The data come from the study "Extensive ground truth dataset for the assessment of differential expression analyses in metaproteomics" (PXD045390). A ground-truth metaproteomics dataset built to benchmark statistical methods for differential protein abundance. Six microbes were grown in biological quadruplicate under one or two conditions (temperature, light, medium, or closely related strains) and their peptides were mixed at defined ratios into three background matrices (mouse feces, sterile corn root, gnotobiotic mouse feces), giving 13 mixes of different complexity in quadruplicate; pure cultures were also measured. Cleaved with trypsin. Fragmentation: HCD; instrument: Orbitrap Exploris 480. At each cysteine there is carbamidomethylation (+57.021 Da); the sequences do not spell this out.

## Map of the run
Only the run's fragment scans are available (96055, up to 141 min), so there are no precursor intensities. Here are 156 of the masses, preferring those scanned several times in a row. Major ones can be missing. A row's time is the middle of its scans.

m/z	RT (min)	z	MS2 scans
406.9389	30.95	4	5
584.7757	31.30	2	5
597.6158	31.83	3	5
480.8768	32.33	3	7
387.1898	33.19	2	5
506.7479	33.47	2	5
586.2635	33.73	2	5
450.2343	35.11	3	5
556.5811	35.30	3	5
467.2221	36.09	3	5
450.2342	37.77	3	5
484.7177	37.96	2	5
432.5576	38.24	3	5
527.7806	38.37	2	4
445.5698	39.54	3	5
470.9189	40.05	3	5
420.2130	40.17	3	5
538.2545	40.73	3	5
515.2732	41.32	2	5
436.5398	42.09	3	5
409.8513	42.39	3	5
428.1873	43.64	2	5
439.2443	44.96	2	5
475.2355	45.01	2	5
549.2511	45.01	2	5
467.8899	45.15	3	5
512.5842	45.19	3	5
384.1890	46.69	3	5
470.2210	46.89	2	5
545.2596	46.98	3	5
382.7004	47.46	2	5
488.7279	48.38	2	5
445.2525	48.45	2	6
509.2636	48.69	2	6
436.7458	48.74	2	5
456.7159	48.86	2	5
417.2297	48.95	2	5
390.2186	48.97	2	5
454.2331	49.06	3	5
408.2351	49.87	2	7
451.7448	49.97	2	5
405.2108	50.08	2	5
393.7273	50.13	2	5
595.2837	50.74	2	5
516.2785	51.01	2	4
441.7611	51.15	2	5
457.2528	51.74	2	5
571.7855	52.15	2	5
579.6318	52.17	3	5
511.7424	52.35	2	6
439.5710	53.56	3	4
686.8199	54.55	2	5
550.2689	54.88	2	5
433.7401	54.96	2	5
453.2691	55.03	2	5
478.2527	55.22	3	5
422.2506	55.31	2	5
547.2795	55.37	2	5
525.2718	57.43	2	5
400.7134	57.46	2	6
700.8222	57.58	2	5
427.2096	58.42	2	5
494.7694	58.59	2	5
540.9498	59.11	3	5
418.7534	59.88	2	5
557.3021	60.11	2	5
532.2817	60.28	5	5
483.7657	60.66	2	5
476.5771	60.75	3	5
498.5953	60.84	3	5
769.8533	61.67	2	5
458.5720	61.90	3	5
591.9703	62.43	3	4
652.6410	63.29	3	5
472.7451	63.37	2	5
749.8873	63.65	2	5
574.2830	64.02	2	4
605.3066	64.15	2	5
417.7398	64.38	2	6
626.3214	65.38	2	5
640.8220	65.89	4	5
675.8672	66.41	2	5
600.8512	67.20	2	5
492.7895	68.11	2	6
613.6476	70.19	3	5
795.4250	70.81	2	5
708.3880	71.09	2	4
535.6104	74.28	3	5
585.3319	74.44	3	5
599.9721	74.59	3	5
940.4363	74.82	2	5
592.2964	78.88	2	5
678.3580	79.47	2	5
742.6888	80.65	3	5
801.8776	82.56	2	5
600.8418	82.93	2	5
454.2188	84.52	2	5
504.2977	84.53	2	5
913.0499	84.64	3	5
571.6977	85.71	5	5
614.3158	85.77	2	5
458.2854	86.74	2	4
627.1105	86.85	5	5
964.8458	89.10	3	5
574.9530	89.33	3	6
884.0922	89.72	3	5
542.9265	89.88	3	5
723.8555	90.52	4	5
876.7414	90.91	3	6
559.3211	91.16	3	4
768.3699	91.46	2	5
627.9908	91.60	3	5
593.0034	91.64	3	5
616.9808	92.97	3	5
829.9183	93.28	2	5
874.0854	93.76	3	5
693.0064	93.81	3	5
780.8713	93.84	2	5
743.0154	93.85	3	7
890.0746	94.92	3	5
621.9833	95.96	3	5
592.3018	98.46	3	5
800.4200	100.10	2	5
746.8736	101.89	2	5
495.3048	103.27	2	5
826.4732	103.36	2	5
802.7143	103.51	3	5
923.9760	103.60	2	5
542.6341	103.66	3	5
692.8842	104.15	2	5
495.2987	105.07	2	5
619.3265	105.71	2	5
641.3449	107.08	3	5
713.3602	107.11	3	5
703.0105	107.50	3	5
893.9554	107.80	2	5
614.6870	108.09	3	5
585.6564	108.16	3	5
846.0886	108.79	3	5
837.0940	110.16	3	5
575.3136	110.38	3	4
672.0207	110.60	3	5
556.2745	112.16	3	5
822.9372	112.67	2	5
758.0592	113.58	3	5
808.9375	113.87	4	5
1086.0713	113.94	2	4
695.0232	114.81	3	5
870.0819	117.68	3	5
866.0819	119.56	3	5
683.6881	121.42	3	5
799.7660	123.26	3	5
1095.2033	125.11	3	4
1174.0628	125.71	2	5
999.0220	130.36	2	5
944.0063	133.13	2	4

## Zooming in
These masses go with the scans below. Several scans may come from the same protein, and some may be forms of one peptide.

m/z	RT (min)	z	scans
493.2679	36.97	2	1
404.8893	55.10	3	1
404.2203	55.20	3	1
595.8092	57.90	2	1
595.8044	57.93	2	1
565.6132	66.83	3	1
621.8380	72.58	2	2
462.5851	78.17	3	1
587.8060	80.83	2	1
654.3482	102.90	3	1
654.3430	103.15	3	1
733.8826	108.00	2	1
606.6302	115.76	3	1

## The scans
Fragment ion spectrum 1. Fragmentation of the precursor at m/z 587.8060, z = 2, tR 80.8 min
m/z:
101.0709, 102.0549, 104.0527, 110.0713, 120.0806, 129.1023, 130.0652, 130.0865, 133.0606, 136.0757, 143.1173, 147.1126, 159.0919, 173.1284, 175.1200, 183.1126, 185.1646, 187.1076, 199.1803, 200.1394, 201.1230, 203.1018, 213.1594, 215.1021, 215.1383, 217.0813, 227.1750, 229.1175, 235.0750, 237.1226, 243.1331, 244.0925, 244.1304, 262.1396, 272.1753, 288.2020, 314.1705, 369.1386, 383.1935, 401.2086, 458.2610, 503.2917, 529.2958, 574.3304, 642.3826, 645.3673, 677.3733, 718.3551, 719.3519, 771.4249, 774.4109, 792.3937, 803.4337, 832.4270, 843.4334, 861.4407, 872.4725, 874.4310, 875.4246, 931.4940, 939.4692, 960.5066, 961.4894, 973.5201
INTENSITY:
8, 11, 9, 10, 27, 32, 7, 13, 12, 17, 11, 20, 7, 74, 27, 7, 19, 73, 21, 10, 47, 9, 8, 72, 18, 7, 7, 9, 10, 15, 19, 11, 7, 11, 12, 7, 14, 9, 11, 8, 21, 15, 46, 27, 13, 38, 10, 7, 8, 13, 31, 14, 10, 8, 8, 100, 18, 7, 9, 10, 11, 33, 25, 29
Ions assigned: y1 +R = 175.1200, y2 +L = 288.2020, y4 +SQ = 503.2917, y5 +A = 574.3304, y6 +A = 645.3673, y7 +E = 774.4109, y8 +S = 861.4407, y9 +V = 960.5066, b2 +DV = 215.1021, b3 +V = 314.1705, y8-H2O = 843.4334, b4-H2O = 383.1935, a2 = 187.1076, Q immonium = 101.0709, E immonium = 102.0549
Best match: DVVSEAASQLR (secure, 99%)
Source protein: Chromosome partition protein Smc (smc, Q1MKC5, Rhizobium johnstonii)

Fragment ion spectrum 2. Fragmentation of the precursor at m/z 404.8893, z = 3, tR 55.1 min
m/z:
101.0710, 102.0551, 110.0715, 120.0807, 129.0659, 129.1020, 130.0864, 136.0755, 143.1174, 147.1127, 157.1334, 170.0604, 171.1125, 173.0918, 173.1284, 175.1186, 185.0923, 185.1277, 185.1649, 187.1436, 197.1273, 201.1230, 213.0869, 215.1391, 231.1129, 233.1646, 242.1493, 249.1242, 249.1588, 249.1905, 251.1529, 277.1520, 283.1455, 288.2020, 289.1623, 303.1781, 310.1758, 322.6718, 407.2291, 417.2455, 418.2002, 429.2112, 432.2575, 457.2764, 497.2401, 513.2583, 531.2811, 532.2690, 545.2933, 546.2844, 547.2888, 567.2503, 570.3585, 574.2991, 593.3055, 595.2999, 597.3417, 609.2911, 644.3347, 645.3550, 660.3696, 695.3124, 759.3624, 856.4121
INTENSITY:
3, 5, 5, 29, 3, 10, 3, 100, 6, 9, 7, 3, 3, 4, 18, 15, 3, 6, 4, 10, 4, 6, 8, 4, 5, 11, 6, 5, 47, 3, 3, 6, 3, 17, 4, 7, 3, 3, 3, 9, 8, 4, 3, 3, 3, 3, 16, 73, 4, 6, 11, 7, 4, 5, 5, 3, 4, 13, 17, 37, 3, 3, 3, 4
Ions assigned: y1 +R = 175.1186, y3 +EK = 432.2575, y4 +D = 547.2888, y5 +P = 644.3347, y5 2+ = 322.6718, y6 +D = 759.3624, y7 +P = 856.4121, b2 +IA = 185.1277, b3 +G = 242.1493, a2 = 157.1334, E immonium = 102.0551
Best match: IAGLPDPDEKR isolated at M+2 (probable, 90%)
Source protein: Chromosome partition protein Smc (smc, Q1MKC5, Rhizobium johnstonii)

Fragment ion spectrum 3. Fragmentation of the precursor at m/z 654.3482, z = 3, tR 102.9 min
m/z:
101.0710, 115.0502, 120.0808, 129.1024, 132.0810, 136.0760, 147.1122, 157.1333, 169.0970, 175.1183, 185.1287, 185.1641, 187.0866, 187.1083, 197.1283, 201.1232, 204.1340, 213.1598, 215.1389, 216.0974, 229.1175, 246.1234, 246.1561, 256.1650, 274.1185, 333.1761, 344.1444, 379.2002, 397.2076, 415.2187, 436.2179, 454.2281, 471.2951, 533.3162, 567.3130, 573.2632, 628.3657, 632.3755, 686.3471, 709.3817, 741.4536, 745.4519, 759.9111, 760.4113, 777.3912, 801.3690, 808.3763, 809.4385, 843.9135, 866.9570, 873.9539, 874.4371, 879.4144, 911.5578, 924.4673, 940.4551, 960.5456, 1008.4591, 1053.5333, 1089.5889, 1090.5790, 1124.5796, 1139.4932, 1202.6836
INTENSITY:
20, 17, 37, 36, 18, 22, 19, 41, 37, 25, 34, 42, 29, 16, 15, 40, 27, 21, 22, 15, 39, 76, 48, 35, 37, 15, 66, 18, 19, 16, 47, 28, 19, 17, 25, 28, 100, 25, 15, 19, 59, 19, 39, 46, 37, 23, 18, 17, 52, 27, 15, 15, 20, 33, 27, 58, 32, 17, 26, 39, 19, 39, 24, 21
Ions assigned: y1 +R = 175.1183, y5 = 632.3755, y6 +I = 745.4519, y8 +SQ = 960.5456, y9 +E = 1089.5889, y10 +L = 1202.6836, y12 2+ +SQ = 709.3817, y13 2+ +T = 759.9111, y14 2+ +V = 809.4385, y15 2+ +D = 866.9570, y16 2+ +D = 924.4673, b2 +LD = 229.1175, b3 +D = 344.1444, a2 = 201.1232, Q immonium = 101.0710, y13 2+ isotope = 760.4113
Best match: LDDVTSQLESQIESLKR (secure, 99%)
Source protein: Chromosome partition protein Smc (smc, Q1MKC5, Rhizobium johnstonii)
Probable co-eluting peptide: AIALYCELISR, charge 2, m/z 654.85; its peaks: b2 = 185.1287, b3 = 256.1650, y6 = 777.3912, y7 = 940.4551, y8 = 1053.5333, y9 = 1124.5796

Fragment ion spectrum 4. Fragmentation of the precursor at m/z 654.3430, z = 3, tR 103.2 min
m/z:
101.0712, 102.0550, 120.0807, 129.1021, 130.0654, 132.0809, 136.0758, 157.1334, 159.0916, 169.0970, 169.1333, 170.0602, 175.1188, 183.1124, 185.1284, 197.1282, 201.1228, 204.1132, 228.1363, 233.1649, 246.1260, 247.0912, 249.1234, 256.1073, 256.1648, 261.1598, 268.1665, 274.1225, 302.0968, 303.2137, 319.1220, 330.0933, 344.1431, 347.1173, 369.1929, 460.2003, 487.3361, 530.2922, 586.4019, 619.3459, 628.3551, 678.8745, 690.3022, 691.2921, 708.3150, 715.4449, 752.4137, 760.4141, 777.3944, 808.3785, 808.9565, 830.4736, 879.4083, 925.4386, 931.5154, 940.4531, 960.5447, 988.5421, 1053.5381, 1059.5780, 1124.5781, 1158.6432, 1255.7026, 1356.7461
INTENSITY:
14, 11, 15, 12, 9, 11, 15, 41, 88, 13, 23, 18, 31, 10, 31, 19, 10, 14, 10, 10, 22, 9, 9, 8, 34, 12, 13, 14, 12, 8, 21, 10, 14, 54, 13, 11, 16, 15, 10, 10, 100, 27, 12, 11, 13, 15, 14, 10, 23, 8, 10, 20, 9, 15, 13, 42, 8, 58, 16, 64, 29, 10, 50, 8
The same precursor as scan 3 and at about the same time. The peaks in common include scan 3's b3, y1 and y8.
Ions assigned: y1 +R = 175.1188, y2 +K = 303.2137, y8 = 960.5447, b3 +LDD = 344.1431, a2 = 201.1228, Q immonium = 101.0712, E immonium = 102.0550
Best match: LDDVTSQLESQIESLKR (probable, 90%)
Source protein: Chromosome partition protein Smc (smc, Q1MKC5, Rhizobium johnstonii)
Probable co-eluting peptide: WCIFTPVAGTDEVALKR, charge 3, m/z 655.01; its peaks: b2 = 347.1173, b3 = 460.2003, y4 = 487.3361, y5 = 586.4019, b5 = 708.3150, y6 = 715.4449, y7 = 830.4736, y8 = 931.5154, y9 = 988.5421, y10 = 1059.5780, y11 = 1158.6432, y12 = 1255.7026, y13 = 1356.7461

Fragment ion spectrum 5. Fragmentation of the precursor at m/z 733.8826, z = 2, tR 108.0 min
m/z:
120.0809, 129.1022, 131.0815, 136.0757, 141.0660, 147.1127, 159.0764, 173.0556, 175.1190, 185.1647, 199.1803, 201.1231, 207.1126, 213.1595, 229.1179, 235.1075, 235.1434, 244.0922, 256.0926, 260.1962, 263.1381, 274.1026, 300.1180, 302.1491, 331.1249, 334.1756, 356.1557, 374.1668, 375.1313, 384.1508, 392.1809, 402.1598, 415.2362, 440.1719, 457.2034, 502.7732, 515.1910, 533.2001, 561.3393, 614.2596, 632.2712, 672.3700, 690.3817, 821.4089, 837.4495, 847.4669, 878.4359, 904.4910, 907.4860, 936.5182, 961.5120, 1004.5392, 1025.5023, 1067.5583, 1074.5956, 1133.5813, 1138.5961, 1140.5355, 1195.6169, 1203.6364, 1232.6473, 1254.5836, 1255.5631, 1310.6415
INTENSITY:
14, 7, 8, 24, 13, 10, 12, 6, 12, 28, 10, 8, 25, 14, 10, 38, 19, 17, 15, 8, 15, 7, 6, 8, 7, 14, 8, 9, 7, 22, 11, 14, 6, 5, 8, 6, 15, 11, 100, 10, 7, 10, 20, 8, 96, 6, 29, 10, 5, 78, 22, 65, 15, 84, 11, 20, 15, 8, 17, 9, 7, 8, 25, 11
Ions assigned: y1 +R = 175.1190, y7 = 907.4860, y8 +P = 1004.5392, y8 2+ = 502.7732, y9 +E = 1133.5813, y10 +V = 1232.6473, b2 +SF = 235.1075, b3 +V = 334.1756, a2 = 207.1126, F immonium = 120.0809
Best match: SFVEPTEFIIER (probable, 90%)
Source protein: Chromosome partition protein Smc (smc, Q1MKC5, Rhizobium johnstonii)
Probable co-eluting peptide: GTDGAMVFEPGFLK, charge 2, m/z 734.86; its peaks: y1 = 147.1127, b2 = 159.0764, y2 = 260.1962, b3 = 274.1026, b4 = 331.1249, b5 = 402.1598, b6 = 533.2001, y5 = 561.3393, b7 = 632.2712, y6 = 690.3817, y7 = 837.4495, y8 = 936.5182, y9 = 1067.5583, y10 = 1138.5961, y11 = 1195.6169, y12 = 1310.6415

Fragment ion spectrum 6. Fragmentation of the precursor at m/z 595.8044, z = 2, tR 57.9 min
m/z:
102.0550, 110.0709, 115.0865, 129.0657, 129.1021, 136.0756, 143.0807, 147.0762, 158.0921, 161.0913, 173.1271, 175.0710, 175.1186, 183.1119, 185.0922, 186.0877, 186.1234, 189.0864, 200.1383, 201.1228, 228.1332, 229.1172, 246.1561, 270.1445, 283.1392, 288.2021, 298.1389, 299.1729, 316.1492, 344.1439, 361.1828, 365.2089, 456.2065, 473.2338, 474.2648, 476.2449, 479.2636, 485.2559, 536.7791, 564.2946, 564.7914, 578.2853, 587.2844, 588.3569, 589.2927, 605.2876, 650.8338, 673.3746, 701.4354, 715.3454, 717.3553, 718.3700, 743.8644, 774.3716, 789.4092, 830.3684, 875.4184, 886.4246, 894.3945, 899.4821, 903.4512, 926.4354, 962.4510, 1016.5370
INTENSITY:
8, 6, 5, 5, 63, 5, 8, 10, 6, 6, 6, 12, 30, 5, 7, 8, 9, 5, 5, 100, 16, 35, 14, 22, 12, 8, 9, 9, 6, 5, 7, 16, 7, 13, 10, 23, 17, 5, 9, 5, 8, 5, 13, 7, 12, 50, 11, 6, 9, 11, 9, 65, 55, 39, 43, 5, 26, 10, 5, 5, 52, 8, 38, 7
Ions assigned: y1 +R = 175.1186, y2 +A = 246.1561, y4 +TE = 476.2449, y5 +E = 605.2876, y6 +L = 718.3700, y7 +A = 789.4092, y8 +N = 903.4512, y9 +L = 1016.5370, b2 +SS = 175.0710, b5 +LNA = 473.2338, y1-NH3 = 158.0921, y8-NH3 = 886.4246, b3-H2O = 270.1445, b5-NH3 = 456.2065, a2 = 147.0762, precursor-NH3 2+ = 587.2844, internal-LNA = 299.1729, E immonium = 102.0550
Best match: SSLNALETEAR (secure, 99%)
Source protein: Chromosome partition protein Smc (smc, Q1MKC5, Rhizobium johnstonii)
Probable co-eluting peptide: DLSTGQDLADR, charge 2, m/z 595.79; its peaks: b2 = 229.1172, b3 = 316.1492, y3 = 361.1828, y4 = 474.2648, y5 = 589.2927, y6 = 717.3553, y7 = 774.3716, y8 = 875.4184, y9 = 962.4510

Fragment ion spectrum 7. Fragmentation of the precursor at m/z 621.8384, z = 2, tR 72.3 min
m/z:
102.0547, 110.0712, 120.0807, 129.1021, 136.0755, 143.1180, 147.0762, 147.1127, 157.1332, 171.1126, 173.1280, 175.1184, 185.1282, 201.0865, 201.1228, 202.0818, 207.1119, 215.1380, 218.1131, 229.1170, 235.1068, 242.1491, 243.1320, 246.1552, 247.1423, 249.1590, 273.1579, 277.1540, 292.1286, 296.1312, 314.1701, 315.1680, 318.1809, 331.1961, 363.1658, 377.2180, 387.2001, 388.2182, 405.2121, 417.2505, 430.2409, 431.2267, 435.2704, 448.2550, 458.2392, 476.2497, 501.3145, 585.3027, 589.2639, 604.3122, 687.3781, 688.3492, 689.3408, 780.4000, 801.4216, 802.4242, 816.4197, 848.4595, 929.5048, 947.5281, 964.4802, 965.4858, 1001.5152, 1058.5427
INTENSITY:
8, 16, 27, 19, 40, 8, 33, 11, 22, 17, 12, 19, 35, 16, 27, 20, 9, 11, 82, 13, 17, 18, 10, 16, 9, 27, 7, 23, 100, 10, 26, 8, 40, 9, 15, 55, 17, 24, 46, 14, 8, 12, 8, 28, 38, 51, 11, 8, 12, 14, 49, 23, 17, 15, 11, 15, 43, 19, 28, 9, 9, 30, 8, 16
Ions assigned: y1 +R = 175.1184, y2 +A = 246.1552, y5 +AAL = 501.3145, y7 +GE = 687.3781, y8 +E = 816.4197, y9 +L = 929.5048, y10 +E = 1058.5427, b2 +LA = 185.1282, b3 +E = 314.1701, a2 = 157.1332, E immonium = 102.0547
Best match: LAELEGEAALAR (secure, 99%)
Source protein: Chromosome partition protein Smc (smc, Q1MKC5, Rhizobium johnstonii)

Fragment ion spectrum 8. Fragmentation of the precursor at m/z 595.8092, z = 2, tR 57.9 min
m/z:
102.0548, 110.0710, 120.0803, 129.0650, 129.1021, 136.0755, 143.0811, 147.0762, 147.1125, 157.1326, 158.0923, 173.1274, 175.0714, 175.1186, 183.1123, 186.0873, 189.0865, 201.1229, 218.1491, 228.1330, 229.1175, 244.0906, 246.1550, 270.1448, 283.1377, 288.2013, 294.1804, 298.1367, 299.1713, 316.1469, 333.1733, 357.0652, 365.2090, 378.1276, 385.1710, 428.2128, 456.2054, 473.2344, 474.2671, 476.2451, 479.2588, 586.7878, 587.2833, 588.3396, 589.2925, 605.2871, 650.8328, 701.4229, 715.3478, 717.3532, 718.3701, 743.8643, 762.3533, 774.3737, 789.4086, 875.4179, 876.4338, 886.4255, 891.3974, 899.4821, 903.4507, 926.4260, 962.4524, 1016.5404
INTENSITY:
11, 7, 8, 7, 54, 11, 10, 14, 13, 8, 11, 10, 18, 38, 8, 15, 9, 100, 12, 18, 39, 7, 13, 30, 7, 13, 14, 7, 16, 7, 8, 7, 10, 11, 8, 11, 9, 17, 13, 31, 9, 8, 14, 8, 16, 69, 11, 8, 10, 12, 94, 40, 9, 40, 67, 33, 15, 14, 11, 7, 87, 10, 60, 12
The same precursor as scan 6 and at about the same time. Shared peaks include that scan's y1, y2, y4, y5, y6, y7, y8 and y9.
Ions assigned: y1 +R = 175.1186, y2 +A = 246.1550, y4 +TE = 476.2451, y5 +E = 605.2871, y6 +L = 718.3701, y7 +A = 789.4086, y8 +N = 903.4507, y9 +L = 1016.5404, b2 +SS = 175.0714, b5 +LNA = 473.2344, y1-NH3 = 158.0923, y8-NH3 = 886.4255, b3-H2O = 270.1448, b4-NH3 = 385.1710, b5-NH3 = 456.2054, a2 = 147.0762, precursor-NH3 2+ = 587.2833, internal-SL-CO = 173.1274, internal-SL-H2O = 183.1123, internal-NA = 186.0873, internal-SL = 201.1229, internal-LN = 228.1330, internal-LNA = 299.1713, internal-NALE = 428.2128, E immonium = 102.0548
Best match: SSLNALETEAR (probable, 90%)
Source protein: Chromosome partition protein Smc (smc, Q1MKC5, Rhizobium johnstonii)
Probable co-eluting peptide: DLSTGQDLADR, charge 2, m/z 595.79; its peaks: b2 = 229.1175, b3 = 316.1469, y4 = 474.2671, y5 = 589.2925, y6 = 717.3532, y7 = 774.3737, y8 = 875.4179, y9 = 962.4524

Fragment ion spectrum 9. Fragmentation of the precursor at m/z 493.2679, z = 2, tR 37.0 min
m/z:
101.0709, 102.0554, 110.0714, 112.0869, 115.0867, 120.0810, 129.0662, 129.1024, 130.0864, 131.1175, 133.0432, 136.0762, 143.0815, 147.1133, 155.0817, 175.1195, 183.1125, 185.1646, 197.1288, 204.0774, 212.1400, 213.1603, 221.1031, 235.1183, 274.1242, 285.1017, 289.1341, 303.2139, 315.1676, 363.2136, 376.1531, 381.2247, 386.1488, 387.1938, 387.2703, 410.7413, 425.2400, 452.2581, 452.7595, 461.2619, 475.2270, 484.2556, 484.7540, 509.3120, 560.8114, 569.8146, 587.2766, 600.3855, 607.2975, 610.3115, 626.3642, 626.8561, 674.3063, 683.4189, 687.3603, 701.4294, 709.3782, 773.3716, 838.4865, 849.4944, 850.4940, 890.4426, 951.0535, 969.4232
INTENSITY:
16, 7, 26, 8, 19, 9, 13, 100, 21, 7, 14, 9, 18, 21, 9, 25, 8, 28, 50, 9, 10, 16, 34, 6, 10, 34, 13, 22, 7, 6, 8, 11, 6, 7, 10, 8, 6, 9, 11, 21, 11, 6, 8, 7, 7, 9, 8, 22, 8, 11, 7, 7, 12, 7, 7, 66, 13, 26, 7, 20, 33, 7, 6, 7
Ions assigned: y1 +R = 175.1195, y3 +VL = 387.2703, y5 +NV = 600.3855, y6 +T = 701.4294, y7 +H = 838.4865, b2 +M(ox)H = 285.1017, b3 +T = 386.1488, y6-H2O = 683.4189, y7-H2O 2+ = 410.7413, b2-CH4SO = 221.1031, precursor-H2O 2+ = 484.2556, precursor-NH3 2+ = 484.7540, internal-TNV = 315.1676, H immonium = 110.0714, R-NH3 immonium = 112.0869
Best match: M(ox)HTNVVLR (favoured, 80%)
Source protein: Lrp-like regulator (pRL100408, Q1M798, Rhizobium johnstonii), if the peptide is right

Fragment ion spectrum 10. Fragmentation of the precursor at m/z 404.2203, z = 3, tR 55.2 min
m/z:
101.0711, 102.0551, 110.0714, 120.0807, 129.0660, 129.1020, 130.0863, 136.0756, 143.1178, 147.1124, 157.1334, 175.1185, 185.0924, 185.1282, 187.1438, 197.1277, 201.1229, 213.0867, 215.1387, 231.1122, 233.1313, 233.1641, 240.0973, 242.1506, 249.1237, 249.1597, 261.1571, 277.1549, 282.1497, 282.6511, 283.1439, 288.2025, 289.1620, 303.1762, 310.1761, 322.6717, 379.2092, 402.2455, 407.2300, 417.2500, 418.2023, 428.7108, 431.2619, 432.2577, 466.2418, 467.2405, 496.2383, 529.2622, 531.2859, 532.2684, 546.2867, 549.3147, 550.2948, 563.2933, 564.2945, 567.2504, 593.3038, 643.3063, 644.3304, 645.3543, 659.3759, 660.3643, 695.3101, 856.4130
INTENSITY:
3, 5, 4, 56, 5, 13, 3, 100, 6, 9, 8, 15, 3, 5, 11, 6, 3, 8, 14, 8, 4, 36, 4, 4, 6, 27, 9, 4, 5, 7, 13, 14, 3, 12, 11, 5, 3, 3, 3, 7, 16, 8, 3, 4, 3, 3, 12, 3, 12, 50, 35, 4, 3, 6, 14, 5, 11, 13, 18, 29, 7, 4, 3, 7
Ions assigned: y1 +R = 175.1185, y3 +EK = 432.2577, y5 +PD = 644.3304, y5 2+ = 322.6717, y7 +PD = 856.4130, y7 2+ = 428.7108, b2 +IA = 185.1282, b3 +G = 242.1506, a2 = 157.1334, E immonium = 102.0551
Best match: IAGLPDPDEKR (probable, 90%)
Source protein: Chromosome partition protein Smc (smc, Q1MKC5, Rhizobium johnstonii)

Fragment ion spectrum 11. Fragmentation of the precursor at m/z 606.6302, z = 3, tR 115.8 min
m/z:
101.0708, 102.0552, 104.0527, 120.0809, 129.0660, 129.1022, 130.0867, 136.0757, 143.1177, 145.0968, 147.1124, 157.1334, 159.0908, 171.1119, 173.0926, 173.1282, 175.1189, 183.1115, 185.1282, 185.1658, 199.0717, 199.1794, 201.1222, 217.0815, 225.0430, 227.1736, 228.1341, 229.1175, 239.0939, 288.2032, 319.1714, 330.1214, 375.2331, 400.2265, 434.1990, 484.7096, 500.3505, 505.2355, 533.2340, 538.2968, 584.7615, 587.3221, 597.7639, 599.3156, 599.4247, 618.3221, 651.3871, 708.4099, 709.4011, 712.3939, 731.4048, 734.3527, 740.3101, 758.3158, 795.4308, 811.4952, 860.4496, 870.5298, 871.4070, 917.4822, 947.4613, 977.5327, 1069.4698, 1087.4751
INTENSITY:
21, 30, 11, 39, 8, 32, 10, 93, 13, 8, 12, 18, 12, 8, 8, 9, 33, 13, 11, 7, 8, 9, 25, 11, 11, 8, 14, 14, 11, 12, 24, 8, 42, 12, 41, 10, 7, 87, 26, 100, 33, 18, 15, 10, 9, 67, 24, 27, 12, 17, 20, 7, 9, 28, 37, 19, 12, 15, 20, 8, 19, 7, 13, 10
Ions assigned: y1 +R = 175.1189, y3 +SG = 319.1714, y4 +D = 434.1990, y5 +A = 505.2355, y6 +L = 618.3221, y7 +I = 731.4048, y8 +E = 860.4496, b2 +LD = 229.1175, b7 = 758.3158, b8 +I = 871.4070, b10 +SE = 1087.4751, b7-H2O = 740.3101, b10-H2O = 1069.4698, a2 = 201.1222, E immonium = 102.0552
Best match: LDAEEAEISEILADSGR (secure, 99%)
Source protein: Chromosome partition protein Smc (smc, Q1MKC5, Rhizobium johnstonii)

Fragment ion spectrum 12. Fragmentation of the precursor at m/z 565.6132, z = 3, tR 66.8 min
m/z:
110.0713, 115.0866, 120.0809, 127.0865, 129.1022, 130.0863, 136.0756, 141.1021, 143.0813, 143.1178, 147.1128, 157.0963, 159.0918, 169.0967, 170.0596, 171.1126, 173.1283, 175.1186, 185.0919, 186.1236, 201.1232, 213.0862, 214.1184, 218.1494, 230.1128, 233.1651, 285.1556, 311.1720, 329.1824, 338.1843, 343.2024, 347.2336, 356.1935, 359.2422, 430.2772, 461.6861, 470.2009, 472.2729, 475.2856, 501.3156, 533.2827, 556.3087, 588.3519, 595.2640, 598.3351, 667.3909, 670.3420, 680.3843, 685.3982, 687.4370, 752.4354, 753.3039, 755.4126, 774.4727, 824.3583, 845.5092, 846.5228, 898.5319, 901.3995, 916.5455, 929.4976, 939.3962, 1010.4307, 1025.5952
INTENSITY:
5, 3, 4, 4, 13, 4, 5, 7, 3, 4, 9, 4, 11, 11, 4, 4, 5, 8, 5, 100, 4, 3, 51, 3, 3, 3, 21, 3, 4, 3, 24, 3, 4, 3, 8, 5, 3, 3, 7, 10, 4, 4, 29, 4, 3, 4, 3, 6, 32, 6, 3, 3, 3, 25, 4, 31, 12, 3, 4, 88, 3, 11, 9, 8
Ions assigned: y1 +R = 175.1186, y3 +AL = 359.2422, y4 +A = 430.2772, y5 +A = 501.3156, y6 +S = 588.3519, y7 +P = 685.3982, y7 2+ = 343.2024, b5 = 595.2640, b9 = 939.3962, b9 2+ = 470.2009, b10 +A = 1010.4307, y7-H2O = 667.3909, internal-TGA = 230.1128, internal-VTGA = 329.1824, internal-HVT = 338.1843, H immonium = 110.0713, W immonium = 159.0918
Best match: WDGHVTGADAPSAAALR (secure, 99%)
Source protein: Chromosome partition protein Smc (smc, Q1MKC5, Rhizobium johnstonii)
Probable co-eluting peptide: NVAASVIQTVK, charge 2, m/z 565.33; its peaks: y1 = 147.1128, b2 = 214.1184, b3 = 285.1556, b4 = 356.1935, y4 = 475.2856, y6 = 687.4370, y7 = 774.4727, y8 = 845.5092, y9 = 916.5455

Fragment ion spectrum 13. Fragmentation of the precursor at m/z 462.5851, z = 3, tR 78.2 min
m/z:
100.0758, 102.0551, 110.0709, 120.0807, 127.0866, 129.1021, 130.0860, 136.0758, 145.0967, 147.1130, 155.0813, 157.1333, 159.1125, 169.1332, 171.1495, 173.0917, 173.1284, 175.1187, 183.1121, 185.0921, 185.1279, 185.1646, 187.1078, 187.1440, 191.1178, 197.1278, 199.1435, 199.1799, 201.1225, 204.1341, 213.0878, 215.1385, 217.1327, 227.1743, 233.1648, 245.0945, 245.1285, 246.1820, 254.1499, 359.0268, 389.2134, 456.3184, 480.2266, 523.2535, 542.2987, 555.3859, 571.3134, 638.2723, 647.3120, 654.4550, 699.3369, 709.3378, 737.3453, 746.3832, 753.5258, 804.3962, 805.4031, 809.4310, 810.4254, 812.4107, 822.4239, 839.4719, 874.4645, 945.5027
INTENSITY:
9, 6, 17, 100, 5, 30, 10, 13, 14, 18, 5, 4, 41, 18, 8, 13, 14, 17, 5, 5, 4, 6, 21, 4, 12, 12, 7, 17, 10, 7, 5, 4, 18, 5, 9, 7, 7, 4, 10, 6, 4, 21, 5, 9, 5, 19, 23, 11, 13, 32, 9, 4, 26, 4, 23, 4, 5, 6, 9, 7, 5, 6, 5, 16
Ions assigned: y1 +R = 175.1187, y3 +VD = 389.2134, y7 = 874.4645, y8 +A = 945.5027, y10 2+ +PV = 571.3134, b2 +FP = 245.1285, a2 = 217.1327, E immonium = 102.0551, F immonium = 120.0807
Best match: FPPVADELKVDR (probable, 90%)
Source protein: Chromosome partition protein Smc (smc, Q1MKC5, Rhizobium johnstonii)
Probable co-eluting peptide: ATVVVPVLK, charge 2, m/z 463.31; its peaks: y1 = 147.1130, b2 = 173.0917, y4 = 456.3184, y5 = 555.3859, y6 = 654.4550, y7 = 753.5258

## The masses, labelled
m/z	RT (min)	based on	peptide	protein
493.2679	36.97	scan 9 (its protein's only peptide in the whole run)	M(ox)HTNVVLR (uncertain)	Lrp-like regulator (Q1M798), if the peptide is right (rests on one peptide)
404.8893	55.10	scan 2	IAGLPDPDEKR isolated at M+2	smc
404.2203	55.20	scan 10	IAGLPDPDEKR	smc
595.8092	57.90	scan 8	SSLNALETEAR	smc
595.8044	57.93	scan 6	SSLNALETEAR	smc
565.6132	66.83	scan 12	WDGHVTGADAPSAAALR	smc
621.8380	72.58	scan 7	LAELEGEAALAR	smc
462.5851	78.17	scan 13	FPPVADELKVDR	smc
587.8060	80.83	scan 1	DVVSEAASQLR	smc
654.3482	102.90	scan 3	LDDVTSQLESQIESLKR	smc
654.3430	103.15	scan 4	LDDVTSQLESQIESLKR	smc
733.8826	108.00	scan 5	SFVEPTEFIIER	smc
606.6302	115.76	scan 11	LDAEEAEISEILADSGR	smc

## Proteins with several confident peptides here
- Scans 1, 2, 3, 4, 5, 6, 7, 8, 10, 11, 12 and 13: 9 peptides of Chromosome partition protein Smc (smc, Q1MKC5, Rhizobium johnstonii). These scans cover residues 13-24, 194-210, 345-361, 433-443, 486-496, 511-522, 615-631, 638-649 and 709-719 of its 1153 residues.